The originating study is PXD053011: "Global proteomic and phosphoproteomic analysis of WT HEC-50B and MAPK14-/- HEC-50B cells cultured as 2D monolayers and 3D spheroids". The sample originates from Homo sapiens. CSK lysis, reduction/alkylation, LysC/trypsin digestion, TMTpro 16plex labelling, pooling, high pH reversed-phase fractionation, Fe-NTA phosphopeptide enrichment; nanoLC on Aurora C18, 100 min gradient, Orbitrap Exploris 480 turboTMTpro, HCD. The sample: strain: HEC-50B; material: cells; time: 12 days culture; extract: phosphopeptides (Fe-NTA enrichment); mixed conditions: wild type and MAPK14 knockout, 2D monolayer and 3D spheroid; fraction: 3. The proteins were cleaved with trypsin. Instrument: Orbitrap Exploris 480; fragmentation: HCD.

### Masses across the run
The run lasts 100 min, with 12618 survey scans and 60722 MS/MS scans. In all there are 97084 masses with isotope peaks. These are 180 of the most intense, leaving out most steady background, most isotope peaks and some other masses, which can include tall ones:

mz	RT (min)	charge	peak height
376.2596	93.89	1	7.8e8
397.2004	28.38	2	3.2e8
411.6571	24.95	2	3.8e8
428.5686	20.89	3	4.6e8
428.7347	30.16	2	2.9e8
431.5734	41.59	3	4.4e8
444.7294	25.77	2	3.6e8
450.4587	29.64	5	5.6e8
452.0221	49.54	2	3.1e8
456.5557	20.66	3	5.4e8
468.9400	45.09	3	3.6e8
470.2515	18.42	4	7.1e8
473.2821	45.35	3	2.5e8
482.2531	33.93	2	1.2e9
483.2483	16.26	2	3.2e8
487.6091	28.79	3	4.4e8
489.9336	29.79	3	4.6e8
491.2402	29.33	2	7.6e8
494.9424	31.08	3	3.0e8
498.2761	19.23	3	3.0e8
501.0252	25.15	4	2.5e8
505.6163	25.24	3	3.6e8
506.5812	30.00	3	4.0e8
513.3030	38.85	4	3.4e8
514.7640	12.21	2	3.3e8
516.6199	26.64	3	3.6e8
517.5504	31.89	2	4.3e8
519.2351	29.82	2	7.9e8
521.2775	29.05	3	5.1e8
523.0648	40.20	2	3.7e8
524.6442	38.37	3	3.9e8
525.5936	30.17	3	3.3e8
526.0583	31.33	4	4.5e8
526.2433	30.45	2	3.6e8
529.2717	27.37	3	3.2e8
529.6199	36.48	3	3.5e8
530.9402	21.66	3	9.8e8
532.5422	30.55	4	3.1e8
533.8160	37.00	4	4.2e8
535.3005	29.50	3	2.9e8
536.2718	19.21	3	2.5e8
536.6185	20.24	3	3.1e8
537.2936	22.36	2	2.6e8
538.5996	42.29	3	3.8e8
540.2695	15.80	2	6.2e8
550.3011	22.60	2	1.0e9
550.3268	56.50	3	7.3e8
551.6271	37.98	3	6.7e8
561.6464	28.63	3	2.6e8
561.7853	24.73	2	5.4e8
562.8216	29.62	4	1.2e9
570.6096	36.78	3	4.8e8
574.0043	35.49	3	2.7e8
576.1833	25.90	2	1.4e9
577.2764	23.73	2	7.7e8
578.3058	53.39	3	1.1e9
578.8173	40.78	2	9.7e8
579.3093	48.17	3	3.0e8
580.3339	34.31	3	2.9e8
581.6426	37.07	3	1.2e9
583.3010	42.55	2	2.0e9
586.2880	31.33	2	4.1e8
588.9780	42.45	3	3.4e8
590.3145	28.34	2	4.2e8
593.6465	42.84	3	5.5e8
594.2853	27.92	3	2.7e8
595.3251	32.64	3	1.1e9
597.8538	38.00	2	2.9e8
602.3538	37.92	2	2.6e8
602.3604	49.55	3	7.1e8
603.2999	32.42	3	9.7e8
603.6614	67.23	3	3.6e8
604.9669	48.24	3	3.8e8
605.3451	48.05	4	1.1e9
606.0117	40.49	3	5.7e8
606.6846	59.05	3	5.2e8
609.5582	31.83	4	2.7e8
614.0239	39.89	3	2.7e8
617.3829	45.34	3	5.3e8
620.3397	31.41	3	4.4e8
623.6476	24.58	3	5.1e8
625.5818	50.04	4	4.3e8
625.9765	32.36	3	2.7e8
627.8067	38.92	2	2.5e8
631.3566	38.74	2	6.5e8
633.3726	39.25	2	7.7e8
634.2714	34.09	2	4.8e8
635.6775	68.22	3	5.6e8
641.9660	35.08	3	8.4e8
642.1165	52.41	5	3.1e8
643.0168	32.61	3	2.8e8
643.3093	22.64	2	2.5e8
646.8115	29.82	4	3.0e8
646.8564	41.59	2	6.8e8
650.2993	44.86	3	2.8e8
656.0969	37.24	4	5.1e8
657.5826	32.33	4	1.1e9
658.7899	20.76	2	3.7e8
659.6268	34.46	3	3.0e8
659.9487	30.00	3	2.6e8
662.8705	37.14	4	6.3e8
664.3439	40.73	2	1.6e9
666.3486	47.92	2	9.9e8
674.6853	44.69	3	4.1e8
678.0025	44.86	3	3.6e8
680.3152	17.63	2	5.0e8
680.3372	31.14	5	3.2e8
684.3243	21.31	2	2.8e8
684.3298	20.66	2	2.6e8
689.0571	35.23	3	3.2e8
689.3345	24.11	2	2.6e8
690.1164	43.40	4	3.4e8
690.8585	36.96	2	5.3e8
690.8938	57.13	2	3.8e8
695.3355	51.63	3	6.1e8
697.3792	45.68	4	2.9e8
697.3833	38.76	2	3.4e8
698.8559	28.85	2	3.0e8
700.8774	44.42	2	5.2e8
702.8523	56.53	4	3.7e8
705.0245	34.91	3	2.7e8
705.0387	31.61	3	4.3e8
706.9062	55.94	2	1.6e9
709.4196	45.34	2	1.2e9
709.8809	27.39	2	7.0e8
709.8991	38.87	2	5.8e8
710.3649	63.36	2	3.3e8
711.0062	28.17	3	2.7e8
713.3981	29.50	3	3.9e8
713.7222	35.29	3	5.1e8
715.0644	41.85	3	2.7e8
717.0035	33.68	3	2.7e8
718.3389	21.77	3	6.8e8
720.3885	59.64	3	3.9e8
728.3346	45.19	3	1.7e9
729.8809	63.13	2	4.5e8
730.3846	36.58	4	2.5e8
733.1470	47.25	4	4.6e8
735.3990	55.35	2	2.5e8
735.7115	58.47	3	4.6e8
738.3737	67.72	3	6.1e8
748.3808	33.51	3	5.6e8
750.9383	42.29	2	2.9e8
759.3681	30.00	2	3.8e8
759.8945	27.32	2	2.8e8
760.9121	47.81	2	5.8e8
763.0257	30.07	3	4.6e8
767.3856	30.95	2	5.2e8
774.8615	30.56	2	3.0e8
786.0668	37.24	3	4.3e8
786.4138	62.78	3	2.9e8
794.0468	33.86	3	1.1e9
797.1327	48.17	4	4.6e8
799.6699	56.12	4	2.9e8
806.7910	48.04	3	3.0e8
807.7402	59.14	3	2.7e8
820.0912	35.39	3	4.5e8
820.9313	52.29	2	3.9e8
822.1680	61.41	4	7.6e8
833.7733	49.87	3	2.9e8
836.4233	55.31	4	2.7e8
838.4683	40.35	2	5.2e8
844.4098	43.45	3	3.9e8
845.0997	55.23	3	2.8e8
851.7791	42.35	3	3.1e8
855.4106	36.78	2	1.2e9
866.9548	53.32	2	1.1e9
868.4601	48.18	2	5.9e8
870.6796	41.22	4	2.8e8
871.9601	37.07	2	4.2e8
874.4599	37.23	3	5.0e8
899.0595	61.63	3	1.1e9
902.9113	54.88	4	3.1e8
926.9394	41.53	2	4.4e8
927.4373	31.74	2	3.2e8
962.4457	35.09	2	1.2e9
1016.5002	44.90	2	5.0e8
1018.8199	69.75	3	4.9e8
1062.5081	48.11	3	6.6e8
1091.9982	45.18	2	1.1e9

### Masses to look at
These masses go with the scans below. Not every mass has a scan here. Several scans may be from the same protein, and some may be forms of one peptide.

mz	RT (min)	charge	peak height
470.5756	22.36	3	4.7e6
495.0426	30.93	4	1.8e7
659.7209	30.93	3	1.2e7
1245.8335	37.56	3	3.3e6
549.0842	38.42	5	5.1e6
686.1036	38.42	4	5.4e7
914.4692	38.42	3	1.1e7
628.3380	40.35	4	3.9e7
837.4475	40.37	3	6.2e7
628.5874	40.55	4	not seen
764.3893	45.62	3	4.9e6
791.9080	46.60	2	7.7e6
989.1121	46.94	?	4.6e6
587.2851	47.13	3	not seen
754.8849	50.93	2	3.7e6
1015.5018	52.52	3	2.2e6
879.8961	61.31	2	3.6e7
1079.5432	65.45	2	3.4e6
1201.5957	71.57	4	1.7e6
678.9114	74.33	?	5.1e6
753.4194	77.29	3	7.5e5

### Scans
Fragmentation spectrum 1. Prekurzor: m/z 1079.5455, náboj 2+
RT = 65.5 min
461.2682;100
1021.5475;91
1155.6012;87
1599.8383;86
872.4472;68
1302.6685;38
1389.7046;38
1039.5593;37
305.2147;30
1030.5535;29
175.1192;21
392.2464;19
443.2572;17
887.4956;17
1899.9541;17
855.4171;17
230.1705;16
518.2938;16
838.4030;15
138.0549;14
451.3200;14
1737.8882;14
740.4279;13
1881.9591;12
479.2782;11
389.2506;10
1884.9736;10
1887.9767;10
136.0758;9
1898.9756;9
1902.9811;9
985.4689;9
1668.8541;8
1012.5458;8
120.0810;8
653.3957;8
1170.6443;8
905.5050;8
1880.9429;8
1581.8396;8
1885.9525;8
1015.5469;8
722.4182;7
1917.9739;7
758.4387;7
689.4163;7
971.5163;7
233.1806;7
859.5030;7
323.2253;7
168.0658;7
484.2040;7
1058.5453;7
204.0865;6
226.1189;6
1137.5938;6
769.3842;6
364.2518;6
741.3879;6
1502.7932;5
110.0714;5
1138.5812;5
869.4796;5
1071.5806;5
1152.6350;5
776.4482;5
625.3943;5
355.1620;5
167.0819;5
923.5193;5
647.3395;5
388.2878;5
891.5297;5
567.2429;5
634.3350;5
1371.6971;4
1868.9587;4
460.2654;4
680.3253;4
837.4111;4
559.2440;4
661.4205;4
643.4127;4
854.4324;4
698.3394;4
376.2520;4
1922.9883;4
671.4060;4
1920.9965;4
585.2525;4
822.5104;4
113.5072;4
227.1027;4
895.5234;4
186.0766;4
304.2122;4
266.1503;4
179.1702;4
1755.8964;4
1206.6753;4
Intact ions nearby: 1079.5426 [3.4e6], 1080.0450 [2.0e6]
Candidates, best first:
1) [+304.2071]-SS[+79.9663]PLSFPSVPQEETLR, 99%
Explained peaks: 175.1192 y1; 389.2506 y3; 518.2938 y4; 647.3395 y5; 872.4472 y7; 971.5163 y8; 1058.5453 y9; 1155.6012 y10; 1302.6685 y11; 1389.7046 y12; 1502.7932 y13; 1599.8383 y14; 392.2464 b1; 559.2440 b2; 769.3842 b4; 854.4324 y7-H2O; 855.4171 y7-NH3; 1137.5938 y10-H2O; 1138.5812 y10-NH3; 1371.6971 y12-H2O; 1581.8396 y14-H2O; 1668.8541 y15-H3PO4; 461.2682 b2-H3PO4; 671.4060 b4-H3PO4; 758.4387 b5-H3PO4; 838.4030 b5-H2O; 905.5050 b6-H3PO4; 985.4689 b6-H2O; 364.2518 a1; 741.3879 a4; 1030.5535 p-H3PO4²⁺; 226.1189 int(PQ); 355.1620 int(PQE); 484.2040 int(PQEE); 585.2525 int(PQEET); 698.3394 int(PQEETL); 120.0810 imm. F; 305.2147 tag ion

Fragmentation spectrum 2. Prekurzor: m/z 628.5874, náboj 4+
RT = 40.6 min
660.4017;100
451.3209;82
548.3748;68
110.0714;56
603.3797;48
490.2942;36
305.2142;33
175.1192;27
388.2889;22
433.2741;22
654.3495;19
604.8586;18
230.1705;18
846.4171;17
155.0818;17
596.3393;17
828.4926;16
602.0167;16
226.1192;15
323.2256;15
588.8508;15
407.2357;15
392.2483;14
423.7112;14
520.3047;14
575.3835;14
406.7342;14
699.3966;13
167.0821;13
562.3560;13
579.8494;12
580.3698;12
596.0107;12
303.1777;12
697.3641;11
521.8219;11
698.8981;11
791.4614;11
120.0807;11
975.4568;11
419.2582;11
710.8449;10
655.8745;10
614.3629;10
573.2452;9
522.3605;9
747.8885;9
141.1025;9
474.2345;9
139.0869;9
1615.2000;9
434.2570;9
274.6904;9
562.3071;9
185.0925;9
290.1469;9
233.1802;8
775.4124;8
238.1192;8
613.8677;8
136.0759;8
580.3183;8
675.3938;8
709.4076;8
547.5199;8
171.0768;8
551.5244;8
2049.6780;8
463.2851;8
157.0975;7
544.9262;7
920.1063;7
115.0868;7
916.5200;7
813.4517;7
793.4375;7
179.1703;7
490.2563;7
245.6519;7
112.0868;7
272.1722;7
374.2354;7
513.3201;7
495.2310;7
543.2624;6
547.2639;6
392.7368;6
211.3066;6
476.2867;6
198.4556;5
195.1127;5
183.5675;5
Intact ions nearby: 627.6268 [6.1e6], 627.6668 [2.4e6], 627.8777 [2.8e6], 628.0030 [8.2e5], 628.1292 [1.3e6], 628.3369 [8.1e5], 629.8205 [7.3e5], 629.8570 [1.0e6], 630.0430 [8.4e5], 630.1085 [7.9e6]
Candidates, best first:
1) [+304.2071]-QGLGPASTTSPS[+79.9663]PGPRSPK[+304.2071] with an M+1 precursor, 65%
2) [+304.2071]-QGLGPASTTS[+79.9663]PSPGPRSPK[+304.2071] with an M+1 precursor, 25%
3) [+304.2071]-QGLGPASTTSPSPGPRS[+79.9663]PK[+304.2071] with an M+1 precursor, 5%
Explained peaks (best match): 451.3209 y1; 548.3748 y2; 274.6904 y2²⁺; 521.8219 y7²⁺; 697.3641 y10²⁺; 747.8885 y11²⁺; 433.2741 b1; 490.2942 b2; 603.3797 b3; 660.4017 b4; 828.4926 b6; 604.8586 y9-H3PO4²⁺; 698.8981 y11-H3PO4²⁺; 575.3835 a3; 226.1192 int(GPA); 112.0868 imm. R-NH3; 305.2142 tag ion; 699.3966 y11-H3PO4²⁺ 13C

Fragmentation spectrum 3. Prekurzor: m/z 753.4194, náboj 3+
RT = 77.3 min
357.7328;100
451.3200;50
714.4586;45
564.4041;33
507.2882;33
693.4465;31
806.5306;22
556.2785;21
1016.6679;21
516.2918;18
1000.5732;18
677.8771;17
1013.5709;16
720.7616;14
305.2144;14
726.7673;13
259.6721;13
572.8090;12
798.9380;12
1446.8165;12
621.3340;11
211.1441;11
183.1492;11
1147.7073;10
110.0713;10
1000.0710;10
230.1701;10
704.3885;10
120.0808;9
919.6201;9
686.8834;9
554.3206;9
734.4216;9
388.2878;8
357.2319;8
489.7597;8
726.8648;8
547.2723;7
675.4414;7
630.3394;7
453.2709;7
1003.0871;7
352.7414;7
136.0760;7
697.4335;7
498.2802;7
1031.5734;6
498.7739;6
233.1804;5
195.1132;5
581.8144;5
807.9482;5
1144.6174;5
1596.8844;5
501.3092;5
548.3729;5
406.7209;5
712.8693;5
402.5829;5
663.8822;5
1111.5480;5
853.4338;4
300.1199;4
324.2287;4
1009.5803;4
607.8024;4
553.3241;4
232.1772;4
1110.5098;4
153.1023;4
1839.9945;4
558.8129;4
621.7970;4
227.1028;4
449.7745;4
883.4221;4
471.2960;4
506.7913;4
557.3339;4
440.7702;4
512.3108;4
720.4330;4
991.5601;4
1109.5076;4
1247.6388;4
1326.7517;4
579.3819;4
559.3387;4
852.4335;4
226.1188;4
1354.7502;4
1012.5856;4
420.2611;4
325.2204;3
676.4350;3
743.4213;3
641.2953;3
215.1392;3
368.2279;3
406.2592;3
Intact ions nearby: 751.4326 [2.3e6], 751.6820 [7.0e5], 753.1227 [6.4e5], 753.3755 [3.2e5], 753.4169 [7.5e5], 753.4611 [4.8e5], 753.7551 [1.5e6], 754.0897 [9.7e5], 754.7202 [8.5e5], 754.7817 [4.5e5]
Candidates, best first:
1) [+304.2071]-GRLT[+79.9663]PSDMPLLELK[+304.2071], 99%
Explained peaks: 451.3200 y1; 564.4041 y2; 693.4465 y3; 806.5306 y4; 919.6201 y5; 1016.6679 y6; 1147.7073 y7; 1446.8165 y10; 259.6721 b2²⁺; 406.7209 b4²⁺; 1111.5480 b7; 556.2785 b7²⁺; 621.7970 b8²⁺; 726.8648 b10²⁺; 675.4414 y3-H2O; 501.3092 b2-NH3; 714.4586 b4-H3PO4; 357.7328 b4-H3PO4²⁺; 406.2592 b5-H3PO4²⁺; 449.7745 b6-H3PO4²⁺; 489.7597 b6-H2O²⁺; 1013.5709 b7-H3PO4; 507.2882 b7-H3PO4²⁺; 547.2723 b7-H2O²⁺; 1144.6174 b8-H3PO4; 572.8090 b8-H3PO4²⁺; 621.3340 b9-H3PO4²⁺; 1354.7502 b10-H3PO4; 677.8771 b10-H3PO4²⁺; 734.4216 b11-H3PO4²⁺; 1596.8844 b12-H3PO4; 798.9380 b12-H3PO4²⁺; 720.7616 p-H3PO4³⁺; 183.1492 int(PL-CO); 211.1441 int(PL); 300.1199 int(PSD); 324.2287 int(PLL); 453.2709 int(PLLE); 641.2953 int(PSDMPL); 305.2144 tag ion

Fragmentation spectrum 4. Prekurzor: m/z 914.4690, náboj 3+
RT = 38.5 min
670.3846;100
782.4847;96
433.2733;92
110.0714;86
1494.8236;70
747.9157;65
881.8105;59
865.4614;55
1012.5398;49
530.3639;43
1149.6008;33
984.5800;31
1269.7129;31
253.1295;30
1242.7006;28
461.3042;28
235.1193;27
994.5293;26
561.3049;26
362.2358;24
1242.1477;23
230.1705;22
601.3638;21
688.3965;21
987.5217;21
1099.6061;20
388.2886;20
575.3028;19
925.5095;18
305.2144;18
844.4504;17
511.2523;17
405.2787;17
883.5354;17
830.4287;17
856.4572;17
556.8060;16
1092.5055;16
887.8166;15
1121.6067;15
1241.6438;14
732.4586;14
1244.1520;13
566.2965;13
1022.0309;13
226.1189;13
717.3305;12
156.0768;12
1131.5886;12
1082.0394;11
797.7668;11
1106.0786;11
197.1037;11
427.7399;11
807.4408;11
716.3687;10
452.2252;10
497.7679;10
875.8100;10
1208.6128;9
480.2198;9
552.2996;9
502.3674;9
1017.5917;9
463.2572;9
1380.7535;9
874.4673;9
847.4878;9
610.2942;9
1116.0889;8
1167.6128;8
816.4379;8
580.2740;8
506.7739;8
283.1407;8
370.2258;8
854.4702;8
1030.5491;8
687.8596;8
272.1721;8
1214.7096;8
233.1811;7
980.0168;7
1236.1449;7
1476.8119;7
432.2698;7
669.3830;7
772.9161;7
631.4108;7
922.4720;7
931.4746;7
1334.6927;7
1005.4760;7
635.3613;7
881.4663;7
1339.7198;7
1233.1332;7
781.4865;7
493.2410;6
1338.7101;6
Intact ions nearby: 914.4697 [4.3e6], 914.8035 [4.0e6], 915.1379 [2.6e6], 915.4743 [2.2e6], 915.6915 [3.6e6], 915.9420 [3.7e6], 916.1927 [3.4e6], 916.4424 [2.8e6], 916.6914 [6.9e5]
Candidates, best first:
1) [+304.2071]-GAPAS[+79.9663]PSASHPQGLDTTPK[+304.2071]PH, 90%
2) [+304.2071]-GAPASPS[+79.9663]ASHPQGLDTTPK[+304.2071]PH, 10%
Explained peaks (best match): 156.0768 y1; 253.1295 y2; 782.4847 y4; 883.5354 y5; 984.5800 y6; 1099.6061 y7; 1269.7129 y9; 635.3613 y9²⁺; 1494.8236 y11; 747.9157 y11²⁺; 816.4379 y12²⁺; 987.5217 y16²⁺; 362.2358 b1; 433.2733 b2; 601.3638 b4; 235.1193 y2-H2O; 1380.7535 y10-NH3; 1476.8119 y11-H2O; 807.4408 y12-H2O²⁺; 1022.0309 y17-H3PO4²⁺; 1106.0786 y19-H3PO4²⁺; 670.3846 b5-H3PO4; 854.4702 b7-H3PO4; 925.5095 b8-H3PO4; 1005.4760 b8-H2O; 1012.5398 b9-H3PO4; 1092.5055 b9-H2O; 1149.6008 b10-H3PO4; 575.3028 b10-H3PO4²⁺; 687.8596 b12-H3PO4²⁺; 716.3687 b13-H3PO4²⁺; 772.9161 b14-H3PO4²⁺; 830.4287 b15-H3PO4²⁺; 931.4746 b17-H3PO4²⁺; 405.2787 a2; 881.8105 p-H3PO4³⁺; 226.1189 int(PQ); 283.1407 int(PQG); 480.2198 int(PSASH); 502.3674 int(PK[+304.2071]-CO); 511.2523 int(PQGLD); 530.3639 int(PK[+304.2071]); 631.4108 int(TPK[+304.2071]); 732.4586 int(TTPK[+304.2071]); 110.0714 imm. H; 305.2144 tag ion

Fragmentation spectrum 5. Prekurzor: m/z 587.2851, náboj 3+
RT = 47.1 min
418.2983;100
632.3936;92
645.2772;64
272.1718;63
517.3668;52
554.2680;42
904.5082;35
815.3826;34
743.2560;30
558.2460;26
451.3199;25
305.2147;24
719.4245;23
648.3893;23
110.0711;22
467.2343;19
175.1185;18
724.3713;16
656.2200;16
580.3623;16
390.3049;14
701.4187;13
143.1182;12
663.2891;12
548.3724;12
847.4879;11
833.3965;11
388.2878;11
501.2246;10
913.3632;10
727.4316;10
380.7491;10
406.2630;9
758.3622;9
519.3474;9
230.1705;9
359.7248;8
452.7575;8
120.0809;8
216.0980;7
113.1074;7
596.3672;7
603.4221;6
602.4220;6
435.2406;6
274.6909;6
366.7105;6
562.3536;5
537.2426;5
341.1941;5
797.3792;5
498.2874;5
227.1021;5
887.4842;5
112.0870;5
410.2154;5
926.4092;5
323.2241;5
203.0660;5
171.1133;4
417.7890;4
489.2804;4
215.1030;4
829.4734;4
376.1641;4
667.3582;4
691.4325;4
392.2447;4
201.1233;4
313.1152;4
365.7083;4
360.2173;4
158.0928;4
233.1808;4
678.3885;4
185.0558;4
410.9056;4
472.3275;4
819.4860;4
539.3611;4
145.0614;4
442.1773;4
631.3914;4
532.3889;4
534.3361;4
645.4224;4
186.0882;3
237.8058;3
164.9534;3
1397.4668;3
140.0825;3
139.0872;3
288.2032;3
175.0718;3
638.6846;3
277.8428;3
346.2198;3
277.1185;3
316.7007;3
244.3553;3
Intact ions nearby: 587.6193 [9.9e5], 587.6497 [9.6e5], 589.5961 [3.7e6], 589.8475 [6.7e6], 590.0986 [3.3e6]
Candidates, best first:
1) [+304.2071]-LVDSQGLSGC[+57.0215]S[+79.9663]PR, 99%
Explained peaks: 175.1185 y1; 272.1718 y2; 656.2200 y5; 743.2560 y6; 913.3632 y8; 418.2983 b1; 517.3668 b2; 632.3936 b3; 719.4245 b4; 847.4879 b5; 904.5082 b6; 158.0928 y1-NH3; 341.1941 y3-H3PO4; 501.2246 y4-H3PO4; 558.2460 y5-H3PO4; 645.2772 y6-H3PO4; 758.3622 y7-H3PO4; 815.3826 y8-H3PO4; 701.4187 b4-H2O; 829.4734 b5-H2O; 887.4842 b6-NH3; 390.3049 a1; 691.4325 a4; 819.4860 a5; 143.1182 int(GL-CO); 145.0614 int(SG); 171.1133 int(GL); 175.0718 int(DS-CO); 185.0558 int(DS-H2O); 186.0882 int(QG); 201.1233 int(LS); 203.0660 int(DS); 215.1030 int(VD); 216.0980 int(SQ); 112.0870 imm. R-NH3; 305.2147 tag ion

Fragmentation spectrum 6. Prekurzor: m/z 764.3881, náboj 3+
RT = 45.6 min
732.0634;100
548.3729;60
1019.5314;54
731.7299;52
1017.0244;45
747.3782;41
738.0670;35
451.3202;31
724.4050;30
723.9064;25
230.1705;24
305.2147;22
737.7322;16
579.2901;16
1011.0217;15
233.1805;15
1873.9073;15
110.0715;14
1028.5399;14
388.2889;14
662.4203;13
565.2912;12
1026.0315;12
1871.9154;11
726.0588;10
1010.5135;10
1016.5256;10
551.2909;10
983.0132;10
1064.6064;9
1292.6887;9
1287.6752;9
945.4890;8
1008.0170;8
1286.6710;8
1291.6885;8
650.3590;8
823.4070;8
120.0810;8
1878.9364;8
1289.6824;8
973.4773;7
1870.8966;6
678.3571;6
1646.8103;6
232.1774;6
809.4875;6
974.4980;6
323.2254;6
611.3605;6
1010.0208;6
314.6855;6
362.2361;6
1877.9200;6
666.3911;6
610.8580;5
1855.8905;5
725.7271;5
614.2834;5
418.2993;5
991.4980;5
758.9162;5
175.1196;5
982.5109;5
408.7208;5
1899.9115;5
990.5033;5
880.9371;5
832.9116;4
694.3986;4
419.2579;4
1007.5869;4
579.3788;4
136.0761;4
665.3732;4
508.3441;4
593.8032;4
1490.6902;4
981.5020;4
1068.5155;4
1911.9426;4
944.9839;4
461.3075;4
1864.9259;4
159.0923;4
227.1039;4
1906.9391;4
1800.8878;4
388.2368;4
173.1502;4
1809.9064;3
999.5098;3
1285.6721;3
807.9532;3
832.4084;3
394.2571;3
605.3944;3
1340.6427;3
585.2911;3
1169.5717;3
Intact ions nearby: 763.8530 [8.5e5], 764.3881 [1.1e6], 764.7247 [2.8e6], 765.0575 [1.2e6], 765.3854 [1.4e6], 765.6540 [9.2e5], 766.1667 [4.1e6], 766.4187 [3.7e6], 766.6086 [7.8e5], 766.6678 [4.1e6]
Candidates, best first:
1) [+304.2071]-GGC[+57.0215]VS[+79.9663]PERGPTFNPK[+304.2071], 99%
Explained peaks: 451.3202 y1; 548.3729 y2; 662.4203 y3; 809.4875 y4; 1007.5869 y6; 1064.6064 y7; 610.8580 y8²⁺; 723.9064 y10²⁺; 362.2361 b1; 419.2579 b2; 579.2901 b3; 678.3571 b4; 614.2834 b8²⁺; 807.9532 y12-H3PO4²⁺; 1855.8905 y13-NH3; 747.3782 b5-H3PO4; 973.4773 b7-H3PO4; 565.2912 b8-H3PO4²⁺; 593.8032 b9-H3PO4²⁺; 823.4070 b13-H3PO4²⁺; 551.2909 a3; 650.3590 a4; 731.7299 p-H3PO4³⁺; 120.0810 imm. F; 305.2147 tag ion; 611.3605 y8²⁺ 13C; 724.4050 y10²⁺ 13C; 732.0634 p-H3PO4³⁺ 13C

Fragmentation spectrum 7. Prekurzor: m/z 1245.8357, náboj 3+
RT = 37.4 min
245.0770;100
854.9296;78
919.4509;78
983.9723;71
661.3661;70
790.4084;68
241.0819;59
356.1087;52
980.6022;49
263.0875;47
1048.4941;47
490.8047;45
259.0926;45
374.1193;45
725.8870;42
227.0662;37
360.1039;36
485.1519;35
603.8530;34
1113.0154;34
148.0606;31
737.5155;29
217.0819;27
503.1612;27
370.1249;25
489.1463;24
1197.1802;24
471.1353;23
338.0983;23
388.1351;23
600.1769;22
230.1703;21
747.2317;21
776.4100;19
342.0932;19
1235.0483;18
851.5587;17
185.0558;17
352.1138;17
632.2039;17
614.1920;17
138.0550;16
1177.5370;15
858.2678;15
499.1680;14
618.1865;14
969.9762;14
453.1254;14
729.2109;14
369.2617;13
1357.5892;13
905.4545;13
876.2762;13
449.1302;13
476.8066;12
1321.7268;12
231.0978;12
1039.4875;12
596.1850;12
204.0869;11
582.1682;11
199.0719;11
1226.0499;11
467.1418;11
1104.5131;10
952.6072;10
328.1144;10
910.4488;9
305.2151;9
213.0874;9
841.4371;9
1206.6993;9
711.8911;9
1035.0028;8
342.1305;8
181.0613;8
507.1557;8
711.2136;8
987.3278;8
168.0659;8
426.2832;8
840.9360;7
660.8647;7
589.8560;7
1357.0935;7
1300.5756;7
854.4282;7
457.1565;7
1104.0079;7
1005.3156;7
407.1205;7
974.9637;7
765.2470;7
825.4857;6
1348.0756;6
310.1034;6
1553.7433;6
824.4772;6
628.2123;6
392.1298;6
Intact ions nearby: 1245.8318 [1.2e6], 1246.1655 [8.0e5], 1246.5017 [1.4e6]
Candidates, best first:
1) [+304.2071]-K[+304.2071]NEPEDEEEEEEEEDEDEEEEDEDE, 99%
Explained peaks: 148.0606 y1; 263.0875 y2; 392.1298 y3; 507.1557 y4; 765.2470 y6; 737.5155 b1; 369.2617 b1²⁺; 851.5587 b2; 426.2832 b2²⁺; 980.6022 b3; 490.8047 b3²⁺; 1206.6993 b5; 603.8530 b5²⁺; 1321.7268 b6; 661.3661 b6²⁺; 725.8870 b7²⁺; 790.4084 b8²⁺; 854.9296 b9²⁺; 919.4509 b10²⁺; 983.9723 b11²⁺; 1048.4941 b12²⁺; 1113.0154 b13²⁺; 1177.5370 b14²⁺; 1235.0483 b15²⁺; 1357.0935 b17²⁺; 245.0770 y2-H2O; 374.1193 y3-H2O; 489.1463 y4-H2O; 618.1865 y5-H2O; 747.2317 y6-H2O; 876.2762 y7-H2O; 1005.3156 y8-H2O; 910.4488 b10-H2O²⁺; 974.9637 b11-H2O²⁺; 1039.4875 b12-H2O²⁺; 1104.0079 b13-H2O²⁺; 1226.0499 b15-H2O²⁺; 1348.0756 b17-H2O²⁺; 952.6072 a3; 231.0978 int(EE-CO); 241.0819 int(EE-H2O); 259.0926 int(EE); 342.0932 int(DED-H2O); 342.1305 int(PED); 360.1039 int(DED); 370.1249 int(EEE-H2O); 388.1351 int(EEE); 503.1612 int(EDEE); 305.2151 tag ion; 1104.5131 b13-H2O²⁺ 13C; 1357.5892 b17²⁺ 13C

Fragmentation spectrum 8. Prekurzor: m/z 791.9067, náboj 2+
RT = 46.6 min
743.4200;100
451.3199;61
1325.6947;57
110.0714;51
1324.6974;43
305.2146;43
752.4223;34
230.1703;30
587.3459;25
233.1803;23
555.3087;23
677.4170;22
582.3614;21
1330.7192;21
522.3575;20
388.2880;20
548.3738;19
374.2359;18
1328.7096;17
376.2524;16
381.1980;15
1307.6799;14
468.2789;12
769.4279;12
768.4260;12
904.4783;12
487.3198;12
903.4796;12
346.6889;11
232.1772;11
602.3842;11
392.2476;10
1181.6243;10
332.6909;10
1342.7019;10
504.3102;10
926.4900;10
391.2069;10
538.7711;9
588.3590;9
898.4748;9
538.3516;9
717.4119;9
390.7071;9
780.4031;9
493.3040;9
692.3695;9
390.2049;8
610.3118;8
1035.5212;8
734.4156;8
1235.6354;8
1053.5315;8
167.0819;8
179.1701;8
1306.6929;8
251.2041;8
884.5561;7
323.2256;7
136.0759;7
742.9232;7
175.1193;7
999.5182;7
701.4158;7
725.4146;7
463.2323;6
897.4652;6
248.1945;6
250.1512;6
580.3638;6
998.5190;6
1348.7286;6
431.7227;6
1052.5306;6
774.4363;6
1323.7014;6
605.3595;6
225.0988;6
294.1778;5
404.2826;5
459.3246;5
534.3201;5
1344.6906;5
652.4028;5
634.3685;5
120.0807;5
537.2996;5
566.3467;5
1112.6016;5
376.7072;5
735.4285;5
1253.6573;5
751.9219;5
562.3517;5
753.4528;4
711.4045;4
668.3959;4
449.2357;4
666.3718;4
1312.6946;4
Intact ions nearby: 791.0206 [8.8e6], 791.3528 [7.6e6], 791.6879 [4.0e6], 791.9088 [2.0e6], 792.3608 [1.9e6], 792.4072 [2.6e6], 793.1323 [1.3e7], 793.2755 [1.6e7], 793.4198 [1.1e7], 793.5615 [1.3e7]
Candidates, best first:
1) [+304.2071]-S[+79.9663]LTEGEMK[+304.2071], 75%
2) [+304.2071]-SLT[+79.9663]EGEMK[+304.2071], 15%
Explained peaks (best match): 451.3199 y1; 582.3614 y2; 711.4045 y3; 768.4260 y4; 897.4652 y5; 449.2357 y5²⁺; 998.5190 y6; 487.3198 b2-H3PO4; 717.4119 b4-H3PO4; 774.4363 b5-H3PO4; 903.4796 b6-H3PO4; 742.9232 p-H3PO4²⁺; 305.2146 tag ion; 904.4783 b6-H3PO4 13C; 999.5182 y6 13C

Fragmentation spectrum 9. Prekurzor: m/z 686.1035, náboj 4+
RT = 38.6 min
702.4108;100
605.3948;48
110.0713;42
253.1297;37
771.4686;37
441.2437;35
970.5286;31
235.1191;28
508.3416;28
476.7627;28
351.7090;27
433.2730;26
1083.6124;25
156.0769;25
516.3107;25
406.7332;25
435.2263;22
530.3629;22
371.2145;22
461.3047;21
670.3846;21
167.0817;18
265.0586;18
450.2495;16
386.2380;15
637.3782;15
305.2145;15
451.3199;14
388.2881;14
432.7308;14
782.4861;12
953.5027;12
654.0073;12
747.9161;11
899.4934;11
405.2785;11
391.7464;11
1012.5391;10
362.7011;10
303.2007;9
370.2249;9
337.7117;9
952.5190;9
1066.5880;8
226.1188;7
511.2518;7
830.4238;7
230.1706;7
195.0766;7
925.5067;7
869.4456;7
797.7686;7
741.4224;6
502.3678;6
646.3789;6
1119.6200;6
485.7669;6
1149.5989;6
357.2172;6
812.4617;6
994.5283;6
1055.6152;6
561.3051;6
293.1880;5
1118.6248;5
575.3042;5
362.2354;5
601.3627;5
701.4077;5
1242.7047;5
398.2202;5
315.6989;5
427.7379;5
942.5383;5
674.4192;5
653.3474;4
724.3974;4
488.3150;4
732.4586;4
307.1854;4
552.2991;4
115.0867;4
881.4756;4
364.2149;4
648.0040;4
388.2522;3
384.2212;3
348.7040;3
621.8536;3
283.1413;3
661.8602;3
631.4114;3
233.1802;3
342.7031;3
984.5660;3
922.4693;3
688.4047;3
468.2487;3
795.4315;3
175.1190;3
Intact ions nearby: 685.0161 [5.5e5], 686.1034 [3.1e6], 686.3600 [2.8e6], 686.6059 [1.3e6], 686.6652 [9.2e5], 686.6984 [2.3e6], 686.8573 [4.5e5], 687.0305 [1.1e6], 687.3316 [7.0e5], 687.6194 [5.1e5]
The same neutral mass as scan 4, in a different charge state and at about the same time. Shared peaks include that scan's b1, b2, b4, y1, y2, y4 and y11²⁺.
Candidates, best first:
1) [+304.2071]-GAPAS[+79.9663]PSASHPQGLDTTPK[+304.2071]PH, 90%
2) [+304.2071]-GAPASPS[+79.9663]ASHPQGLDTTPK[+304.2071]PH, 10%
Explained peaks (best match): 156.0769 y1; 253.1297 y2; 782.4861 y4; 391.7464 y4²⁺; 747.9161 y11²⁺; 362.2354 b1; 433.2730 b2; 601.3627 b4; 830.4238 b19³⁺; 235.1191 y2-H2O; 670.3846 b5-H3PO4; 925.5067 b8-H3PO4; 1012.5391 b9-H3PO4; 1149.5989 b10-H3PO4; 575.3042 b10-H3PO4²⁺; 405.2785 a2; 283.1413 int(PQG); 511.2518 int(PQGLD); 631.4114 int(TPK[+304.2071]); 732.4586 int(TTPK[+304.2071]); 110.0713 imm. H; 305.2145 tag ion

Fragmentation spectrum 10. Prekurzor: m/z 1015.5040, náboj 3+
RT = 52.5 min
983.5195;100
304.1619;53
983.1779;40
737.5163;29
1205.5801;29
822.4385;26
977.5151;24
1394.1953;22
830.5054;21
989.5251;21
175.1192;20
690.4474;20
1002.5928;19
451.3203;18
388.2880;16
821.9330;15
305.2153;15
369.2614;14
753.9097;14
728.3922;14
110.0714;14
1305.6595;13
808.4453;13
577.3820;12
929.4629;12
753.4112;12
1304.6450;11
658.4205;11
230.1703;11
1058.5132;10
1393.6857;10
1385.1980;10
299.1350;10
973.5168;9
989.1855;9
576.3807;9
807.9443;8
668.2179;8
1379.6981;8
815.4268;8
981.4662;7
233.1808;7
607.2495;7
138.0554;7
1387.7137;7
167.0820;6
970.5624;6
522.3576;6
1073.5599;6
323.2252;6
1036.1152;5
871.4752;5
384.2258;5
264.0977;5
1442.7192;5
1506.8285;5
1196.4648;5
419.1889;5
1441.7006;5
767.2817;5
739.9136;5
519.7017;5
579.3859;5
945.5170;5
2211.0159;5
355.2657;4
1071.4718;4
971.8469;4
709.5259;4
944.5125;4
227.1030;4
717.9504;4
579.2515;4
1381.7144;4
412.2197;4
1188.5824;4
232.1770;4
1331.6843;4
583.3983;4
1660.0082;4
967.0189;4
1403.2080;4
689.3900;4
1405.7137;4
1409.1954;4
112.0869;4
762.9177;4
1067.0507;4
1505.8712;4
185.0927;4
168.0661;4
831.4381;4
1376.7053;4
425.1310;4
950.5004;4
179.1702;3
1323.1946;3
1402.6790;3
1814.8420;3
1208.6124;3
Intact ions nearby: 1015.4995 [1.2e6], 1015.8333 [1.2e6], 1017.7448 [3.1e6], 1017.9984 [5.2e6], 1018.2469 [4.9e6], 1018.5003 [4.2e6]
Candidates, best first:
1) [+304.2071]-K[+304.2071]PS[+79.9663]TEGGEEHVFENSPVLDER, 70%
2) [+304.2071]-K[+304.2071]PST[+79.9663]EGGEEHVFENSPVLDER, 30%
Explained peaks (best match): 175.1192 y1; 304.1619 y2; 419.1889 y3; 728.3922 y6; 815.4268 y7; 929.4629 y8; 1058.5132 y9; 1205.5801 y10; 1304.6450 y11; 1441.7006 y12; 737.5163 b1; 369.2614 b1²⁺; 753.4112 b9-H3PO4²⁺; 821.9330 b10-H3PO4²⁺; 871.4752 b11-H3PO4²⁺; 709.5259 a1; 299.1350 int(NSP); 110.0714 imm. H; 112.0869 imm. R-NH3; 305.2153 tag ion; 753.9097 b9-H3PO4²⁺ 13C; 822.4385 b10-H3PO4²⁺ 13C; 1305.6595 y11 13C

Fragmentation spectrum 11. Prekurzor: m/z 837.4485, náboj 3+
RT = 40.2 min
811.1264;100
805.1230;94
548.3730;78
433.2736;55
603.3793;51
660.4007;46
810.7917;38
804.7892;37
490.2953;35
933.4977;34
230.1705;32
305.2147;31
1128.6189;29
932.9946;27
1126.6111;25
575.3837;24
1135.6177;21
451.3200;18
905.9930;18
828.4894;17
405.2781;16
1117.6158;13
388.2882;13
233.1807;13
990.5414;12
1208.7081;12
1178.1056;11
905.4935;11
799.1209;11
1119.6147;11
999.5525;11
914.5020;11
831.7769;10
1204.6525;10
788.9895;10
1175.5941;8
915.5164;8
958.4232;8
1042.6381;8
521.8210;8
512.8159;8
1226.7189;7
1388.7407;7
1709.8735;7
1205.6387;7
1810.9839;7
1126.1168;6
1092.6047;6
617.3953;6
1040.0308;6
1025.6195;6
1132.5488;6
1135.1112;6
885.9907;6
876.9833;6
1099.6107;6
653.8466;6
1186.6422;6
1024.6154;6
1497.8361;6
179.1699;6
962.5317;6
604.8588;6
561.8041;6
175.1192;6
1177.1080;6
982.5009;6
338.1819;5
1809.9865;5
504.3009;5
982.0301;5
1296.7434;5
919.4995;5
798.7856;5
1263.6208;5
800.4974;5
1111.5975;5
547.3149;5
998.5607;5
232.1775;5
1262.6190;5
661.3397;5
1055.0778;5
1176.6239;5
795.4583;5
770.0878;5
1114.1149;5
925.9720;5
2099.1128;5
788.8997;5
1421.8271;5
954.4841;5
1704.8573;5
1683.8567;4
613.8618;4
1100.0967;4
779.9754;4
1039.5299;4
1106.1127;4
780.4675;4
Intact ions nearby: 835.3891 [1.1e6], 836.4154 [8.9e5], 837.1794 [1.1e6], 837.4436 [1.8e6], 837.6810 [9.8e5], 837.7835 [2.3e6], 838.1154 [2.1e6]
Candidates, best first:
1) [+304.2071]-QGLGPASTTSPSPGPRS[+79.9663]PK[+304.2071], 95%
2) [+304.2071]-QGLGPASTTSPS[+79.9663]PGPRSPK[+304.2071], 5%
Explained peaks (best match): 451.3200 y1; 548.3730 y2; 561.8041 y7²⁺; 653.8466 y9²⁺; 925.9720 y15²⁺; 954.4841 y16²⁺; 1039.5299 y18²⁺; 433.2736 b1; 490.2953 b2; 603.3793 b3; 660.4007 b4; 828.4894 b6; 915.5164 b7; 1117.6158 b9; 1204.6525 b10; 1388.7407 b12; 617.3953 y3-H3PO4; 1024.6154 y7-H3PO4; 512.8159 y7-H3PO4²⁺; 1208.7081 y9-H3PO4; 604.8588 y9-H3PO4²⁺; 1497.8361 y12-H3PO4; 876.9833 y15-H3PO4²⁺; 1809.9865 y16-H3PO4; 905.4935 y16-H3PO4²⁺; 990.5414 y18-H3PO4²⁺; 998.5607 b8-H2O; 999.5525 b8-NH3; 1099.6107 b9-H2O; 1186.6422 b10-H2O; 932.9946 b17-H3PO4²⁺; 405.2781 a1; 575.3837 a3; 800.4974 a6; 804.7892 p-H3PO4³⁺; 831.7769 p-NH3³⁺; 305.2147 tag ion; 805.1230 p-H3PO4³⁺ 13C; 905.9930 y16-H3PO4²⁺ 13C; 933.4977 b17-H3PO4²⁺ 13C; 1025.6195 y7-H3PO4 13C; 1040.0308 y18²⁺ 13C; 1810.9839 y16-H3PO4 13C

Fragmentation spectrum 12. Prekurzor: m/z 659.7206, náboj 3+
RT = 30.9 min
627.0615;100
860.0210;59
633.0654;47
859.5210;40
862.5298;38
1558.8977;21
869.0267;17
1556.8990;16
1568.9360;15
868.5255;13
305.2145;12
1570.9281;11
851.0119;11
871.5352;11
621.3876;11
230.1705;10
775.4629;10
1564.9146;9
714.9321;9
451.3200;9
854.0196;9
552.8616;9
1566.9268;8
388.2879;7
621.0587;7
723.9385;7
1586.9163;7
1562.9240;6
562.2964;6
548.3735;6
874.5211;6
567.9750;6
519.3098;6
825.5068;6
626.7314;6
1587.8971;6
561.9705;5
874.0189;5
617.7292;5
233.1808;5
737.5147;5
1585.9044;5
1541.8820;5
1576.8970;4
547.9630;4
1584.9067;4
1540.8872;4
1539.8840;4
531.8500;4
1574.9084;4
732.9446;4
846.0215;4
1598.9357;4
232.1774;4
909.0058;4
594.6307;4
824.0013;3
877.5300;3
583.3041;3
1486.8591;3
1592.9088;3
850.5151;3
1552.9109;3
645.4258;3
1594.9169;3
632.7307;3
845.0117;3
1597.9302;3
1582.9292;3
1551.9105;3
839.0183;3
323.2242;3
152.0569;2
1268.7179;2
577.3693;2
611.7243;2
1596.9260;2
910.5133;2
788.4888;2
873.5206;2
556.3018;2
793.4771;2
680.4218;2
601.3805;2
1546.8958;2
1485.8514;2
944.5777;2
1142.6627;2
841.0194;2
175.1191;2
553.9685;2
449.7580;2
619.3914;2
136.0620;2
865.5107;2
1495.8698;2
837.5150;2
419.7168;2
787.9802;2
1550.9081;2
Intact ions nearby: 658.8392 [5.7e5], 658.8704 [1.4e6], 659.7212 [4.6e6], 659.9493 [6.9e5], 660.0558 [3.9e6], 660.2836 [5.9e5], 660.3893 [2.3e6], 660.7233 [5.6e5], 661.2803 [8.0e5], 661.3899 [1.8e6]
Candidates, best first:
1) [+304.2071]-K[+304.2071]GPGRPTGS[+79.9663]K[+304.2071], 95%
2) [+304.2071]-K[+304.2071]GPGRPT[+79.9663]GSK[+304.2071], 5%
Explained peaks (best match): 451.3200 y1; 737.5147 b1; 552.8616 b5²⁺; 601.3805 b6²⁺; 680.4218 b8²⁺; 577.3693 y3-H3PO4; 775.4629 y5-H3PO4; 583.3041 y8-H2O²⁺; 1142.6627 y9-H3PO4; 714.9321 b9-H3PO4²⁺; 627.0615 p-H3PO4³⁺; 305.2145 tag ion

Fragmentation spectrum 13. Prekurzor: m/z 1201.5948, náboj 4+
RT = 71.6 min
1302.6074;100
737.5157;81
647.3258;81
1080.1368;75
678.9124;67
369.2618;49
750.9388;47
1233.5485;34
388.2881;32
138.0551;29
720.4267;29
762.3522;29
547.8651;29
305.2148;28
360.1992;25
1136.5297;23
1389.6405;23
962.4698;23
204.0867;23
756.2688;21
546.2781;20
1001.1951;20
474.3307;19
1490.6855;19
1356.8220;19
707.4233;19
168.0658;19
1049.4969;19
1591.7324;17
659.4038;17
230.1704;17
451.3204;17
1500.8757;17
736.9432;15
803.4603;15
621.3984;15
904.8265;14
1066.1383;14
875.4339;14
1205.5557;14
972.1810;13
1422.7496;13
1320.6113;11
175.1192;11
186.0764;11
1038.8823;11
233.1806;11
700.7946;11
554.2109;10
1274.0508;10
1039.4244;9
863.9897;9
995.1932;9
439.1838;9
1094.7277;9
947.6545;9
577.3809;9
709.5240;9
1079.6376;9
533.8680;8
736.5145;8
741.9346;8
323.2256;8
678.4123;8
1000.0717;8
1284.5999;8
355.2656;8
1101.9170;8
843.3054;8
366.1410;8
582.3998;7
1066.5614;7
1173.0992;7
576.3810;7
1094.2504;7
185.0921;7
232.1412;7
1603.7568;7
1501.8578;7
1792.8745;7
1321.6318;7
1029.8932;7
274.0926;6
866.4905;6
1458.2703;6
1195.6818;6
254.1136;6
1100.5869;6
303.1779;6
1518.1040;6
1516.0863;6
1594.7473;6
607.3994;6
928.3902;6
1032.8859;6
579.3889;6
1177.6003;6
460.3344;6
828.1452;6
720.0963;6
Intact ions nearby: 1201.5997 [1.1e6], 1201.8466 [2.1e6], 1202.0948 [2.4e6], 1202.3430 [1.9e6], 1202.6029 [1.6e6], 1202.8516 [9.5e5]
Candidates, best first:
1) [+304.2071]-K[+304.2071]PLFFDGSPEK[+304.2071]PPEDDSDSLTTSPS[+79.9663]SSSLDTWGAGR, 90%
2) [+304.2071]-K[+304.2071]PLFFDGSPEK[+304.2071]PPEDDSDSLTTSPSS[+79.9663]SSLDTWGAGR, 5%
Explained peaks (best match): 175.1192 y1; 232.1412 y2; 303.1779 y3; 360.1992 y4; 546.2781 y5; 647.3258 y6; 762.3522 y7; 875.4339 y8; 962.4698 y9; 1049.4969 y10; 1136.5297 y11; 700.7946 y13²⁺; 737.5157 b1; 369.2618 b1²⁺; 947.6545 b3; 474.3307 b3²⁺; 1094.7277 b4; 547.8651 b4²⁺; 621.3984 b5²⁺; 1356.8220 b6; 678.9124 b6²⁺; 707.4233 b7²⁺; 1500.8757 b8; 750.9388 b8²⁺; 863.9897 b10²⁺; 1080.1368 b11²⁺; 720.4267 b11³⁺; 828.1452 b14³⁺; 866.4905 b15³⁺; 904.8265 b16³⁺; 972.1810 b18³⁺; 1001.1951 b19³⁺; 1038.8823 b20³⁺; 1205.5557 y12-H3PO4; 1302.6074 y13-H3PO4; 1389.6405 y14-H3PO4; 1490.6855 y15-H3PO4; 1591.7324 y16-H3PO4; 1274.0508 y25-H3PO4²⁺; 741.9346 b8-H2O²⁺; 709.5240 a1; 185.0921 int(SP); 439.1838 int(PPED); 554.2109 int(PPEDD); 659.4038 int(PEK[+304.2071]); 305.2148 tag ion

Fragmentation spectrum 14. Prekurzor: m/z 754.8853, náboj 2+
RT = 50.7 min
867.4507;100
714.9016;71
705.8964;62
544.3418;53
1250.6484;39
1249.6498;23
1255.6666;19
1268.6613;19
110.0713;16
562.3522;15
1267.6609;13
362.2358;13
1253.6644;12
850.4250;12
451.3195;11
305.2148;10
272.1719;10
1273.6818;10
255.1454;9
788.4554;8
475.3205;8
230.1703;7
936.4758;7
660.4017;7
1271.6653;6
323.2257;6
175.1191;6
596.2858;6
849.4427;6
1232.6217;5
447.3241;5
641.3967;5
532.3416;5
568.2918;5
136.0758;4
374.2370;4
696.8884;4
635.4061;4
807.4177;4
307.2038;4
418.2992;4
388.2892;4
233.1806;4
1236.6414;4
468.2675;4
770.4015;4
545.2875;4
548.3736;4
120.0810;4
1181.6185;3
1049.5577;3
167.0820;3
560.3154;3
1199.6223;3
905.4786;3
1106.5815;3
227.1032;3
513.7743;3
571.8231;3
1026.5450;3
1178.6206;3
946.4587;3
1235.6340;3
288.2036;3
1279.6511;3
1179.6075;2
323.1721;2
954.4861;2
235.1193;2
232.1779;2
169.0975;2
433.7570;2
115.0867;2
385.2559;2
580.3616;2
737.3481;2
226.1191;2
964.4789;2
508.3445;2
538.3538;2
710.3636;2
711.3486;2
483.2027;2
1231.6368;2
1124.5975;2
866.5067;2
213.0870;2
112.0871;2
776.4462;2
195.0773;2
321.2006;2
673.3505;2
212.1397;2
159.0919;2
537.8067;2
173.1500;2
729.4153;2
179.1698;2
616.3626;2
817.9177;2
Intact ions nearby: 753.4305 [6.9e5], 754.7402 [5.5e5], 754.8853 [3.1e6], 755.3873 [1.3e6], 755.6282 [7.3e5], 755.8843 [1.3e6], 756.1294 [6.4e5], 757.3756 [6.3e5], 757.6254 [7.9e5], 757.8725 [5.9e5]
Candidates, best first:
1) [+304.2071]-GLS[+79.9663]PPQC[+57.0215]LPR, 99%
Explained peaks: 175.1191 y1; 272.1719 y2; 385.2559 y3; 545.2875 y4; 673.3505 y5; 770.4015 y6; 867.4507 y7; 362.2358 b1; 475.3205 b2; 964.4789 b6; 255.1454 y2-NH3; 850.4250 y7-NH3; 936.4758 y8-H3PO4; 1049.5577 y9-H3PO4; 544.3418 b3-H3PO4; 641.3967 b4-H3PO4; 866.5067 b6-H3PO4; 1026.5450 b7-H3PO4; 447.3241 a2; 705.8964 p-H3PO4²⁺; 323.1721 int(PPQ); 483.2027 int(PPQC[+57.0215]); 596.2858 int(PPQC[+57.0215]L); 112.0871 imm. R-NH3; 305.2148 tag ion

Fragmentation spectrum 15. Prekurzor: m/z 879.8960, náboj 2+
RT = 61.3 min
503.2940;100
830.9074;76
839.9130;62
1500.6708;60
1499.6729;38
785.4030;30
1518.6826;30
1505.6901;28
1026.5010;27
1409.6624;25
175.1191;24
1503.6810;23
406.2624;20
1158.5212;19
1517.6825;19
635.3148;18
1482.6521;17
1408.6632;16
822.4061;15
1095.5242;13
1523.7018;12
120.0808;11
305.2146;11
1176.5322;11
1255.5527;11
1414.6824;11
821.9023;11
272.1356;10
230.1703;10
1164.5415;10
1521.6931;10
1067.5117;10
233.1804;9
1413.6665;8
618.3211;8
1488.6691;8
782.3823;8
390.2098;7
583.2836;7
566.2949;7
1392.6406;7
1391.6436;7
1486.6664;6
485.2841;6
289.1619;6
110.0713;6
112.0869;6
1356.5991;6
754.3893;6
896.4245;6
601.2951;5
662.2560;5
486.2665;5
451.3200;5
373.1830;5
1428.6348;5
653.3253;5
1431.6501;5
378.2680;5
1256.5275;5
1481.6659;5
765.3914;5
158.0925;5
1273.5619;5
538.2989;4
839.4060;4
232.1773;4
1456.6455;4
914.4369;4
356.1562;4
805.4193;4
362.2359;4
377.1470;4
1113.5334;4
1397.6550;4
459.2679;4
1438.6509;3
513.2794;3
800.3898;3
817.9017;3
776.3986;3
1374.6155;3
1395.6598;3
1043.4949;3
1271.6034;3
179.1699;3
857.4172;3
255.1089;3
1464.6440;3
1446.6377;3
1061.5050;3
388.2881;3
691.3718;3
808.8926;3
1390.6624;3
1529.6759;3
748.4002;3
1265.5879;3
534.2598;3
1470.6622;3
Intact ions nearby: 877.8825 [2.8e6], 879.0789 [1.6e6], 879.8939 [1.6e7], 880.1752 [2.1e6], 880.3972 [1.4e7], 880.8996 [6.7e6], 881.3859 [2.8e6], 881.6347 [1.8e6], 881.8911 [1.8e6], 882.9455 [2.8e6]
Candidates, best first:
1) [+304.2071]-TC[+57.0215]S[+79.9663]FGGFDLTNR, 99%
Explained peaks: 175.1191 y1; 289.1619 y2; 390.2098 y3; 503.2940 y4; 618.3211 y5; 765.3914 y6; 822.4061 y7; 1026.5010 y9; 406.2624 b1; 566.2949 b2; 158.0925 y1-NH3; 272.1356 y2-NH3; 373.1830 y3-NH3; 485.2841 y4-H2O; 486.2665 y4-NH3; 601.2951 y5-NH3; 1095.5242 y10-H3PO4; 1255.5527 y11-H3PO4; 635.3148 b3-H3PO4; 782.3823 b4-H3PO4; 839.4060 b5-H3PO4; 896.4245 b6-H3PO4; 1043.4949 b7-H3PO4; 1158.5212 b8-H3PO4; 1271.6034 b9-H3PO4; 378.2680 a1; 538.2989 a2; 830.9074 p-H3PO4²⁺; 377.1470 int(GGFD); 112.0869 imm. R-NH3; 120.0808 imm. F; 305.2146 tag ion

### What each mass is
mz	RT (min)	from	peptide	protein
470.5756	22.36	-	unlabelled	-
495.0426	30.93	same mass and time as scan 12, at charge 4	[+304.2071]-K[+304.2071]GPGRPTGS[+79.9663]K[+304.2071] (site uncertain)	HMGB2
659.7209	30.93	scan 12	[+304.2071]-K[+304.2071]GPGRPTGS[+79.9663]K[+304.2071] (site uncertain)	HMGB2
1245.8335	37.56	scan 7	[+304.2071]-K[+304.2071]NEPEDEEEEEEEEDEDEEEEDEDE	HMGB2
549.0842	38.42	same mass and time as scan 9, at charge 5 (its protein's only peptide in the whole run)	[+304.2071]-GAPAS[+79.9663]PSASHPQGLDTTPK[+304.2071]PH (site uncertain)	ARHGAP4 (rests on one peptide)
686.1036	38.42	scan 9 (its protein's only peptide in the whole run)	[+304.2071]-GAPAS[+79.9663]PSASHPQGLDTTPK[+304.2071]PH (site uncertain)	ARHGAP4 (rests on one peptide)
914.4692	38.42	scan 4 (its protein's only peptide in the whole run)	[+304.2071]-GAPAS[+79.9663]PSASHPQGLDTTPK[+304.2071]PH (site uncertain)	ARHGAP4 (rests on one peptide)
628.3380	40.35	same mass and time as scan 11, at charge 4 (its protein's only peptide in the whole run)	[+304.2071]-QGLGPASTTSPSPGPRS[+79.9663]PK[+304.2071] (site uncertain)	ARHGAP4 (rests on one peptide)
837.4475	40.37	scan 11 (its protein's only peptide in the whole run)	[+304.2071]-QGLGPASTTSPSPGPRS[+79.9663]PK[+304.2071] (site uncertain)	ARHGAP4 (rests on one peptide)
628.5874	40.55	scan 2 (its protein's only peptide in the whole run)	[+304.2071]-QGLGPASTTSPS[+79.9663]PGPRSPK[+304.2071] with an M+1 precursor (site uncertain)	ARHGAP4 (rests on one peptide)
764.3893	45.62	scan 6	[+304.2071]-GGC[+57.0215]VS[+79.9663]PERGPTFNPK[+304.2071]	ZNF777
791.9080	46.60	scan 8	[+304.2071]-S[+79.9663]LTEGEMK[+304.2071] (site uncertain)	SASH1
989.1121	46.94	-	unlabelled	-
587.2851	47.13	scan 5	[+304.2071]-LVDSQGLSGC[+57.0215]S[+79.9663]PR	SASH1
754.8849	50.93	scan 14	[+304.2071]-GLS[+79.9663]PPQC[+57.0215]LPR	SASH1
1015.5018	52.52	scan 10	[+304.2071]-K[+304.2071]PS[+79.9663]TEGGEEHVFENSPVLDER (site uncertain)	SASH1
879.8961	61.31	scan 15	[+304.2071]-TC[+57.0215]S[+79.9663]FGGFDLTNR	SASH1
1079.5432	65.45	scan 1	[+304.2071]-SS[+79.9663]PLSFPSVPQEETLR	ZNF777
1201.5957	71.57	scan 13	[+304.2071]-K[+304.2071]PLFFDGSPEK[+304.2071]PPEDDSDSLTTSPS[+79.9663]SSSLDTWGAGR (site uncertain)	SASH1
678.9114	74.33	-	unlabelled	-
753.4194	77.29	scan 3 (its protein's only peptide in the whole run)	[+304.2071]-GRLT[+79.9663]PSDMPLLELK[+304.2071]	ASCC2 (rests on one peptide)

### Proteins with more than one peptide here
- Scans 1 and 6: 2 peptides of Zinc finger protein 777 (ZNF777, Q9ULD5). These scans cover residues 6-21 and 600-614 of its 831 residues.
- Scans 2, 4, 9 and 11: 2 peptides of Rho GTPase-activating protein 4 (ARHGAP4, P98171). These scans cover residues 890-908 and 926-946 of its 946 residues.
- Scans 5, 8, 10, 13, 14 and 15: 6 peptides of SAM and SH3 domain-containing protein 1 (SASH1, O94885). These scans cover residues 283-303, 313-348, 387-394, 405-416, 711-723 and 921-930 of its 1247 residues.
- Scans 7 and 12: 2 peptides of High mobility group protein B2 (HMGB2, P26583). These scans cover residues 173-182 and 184-208 of its 209 residues.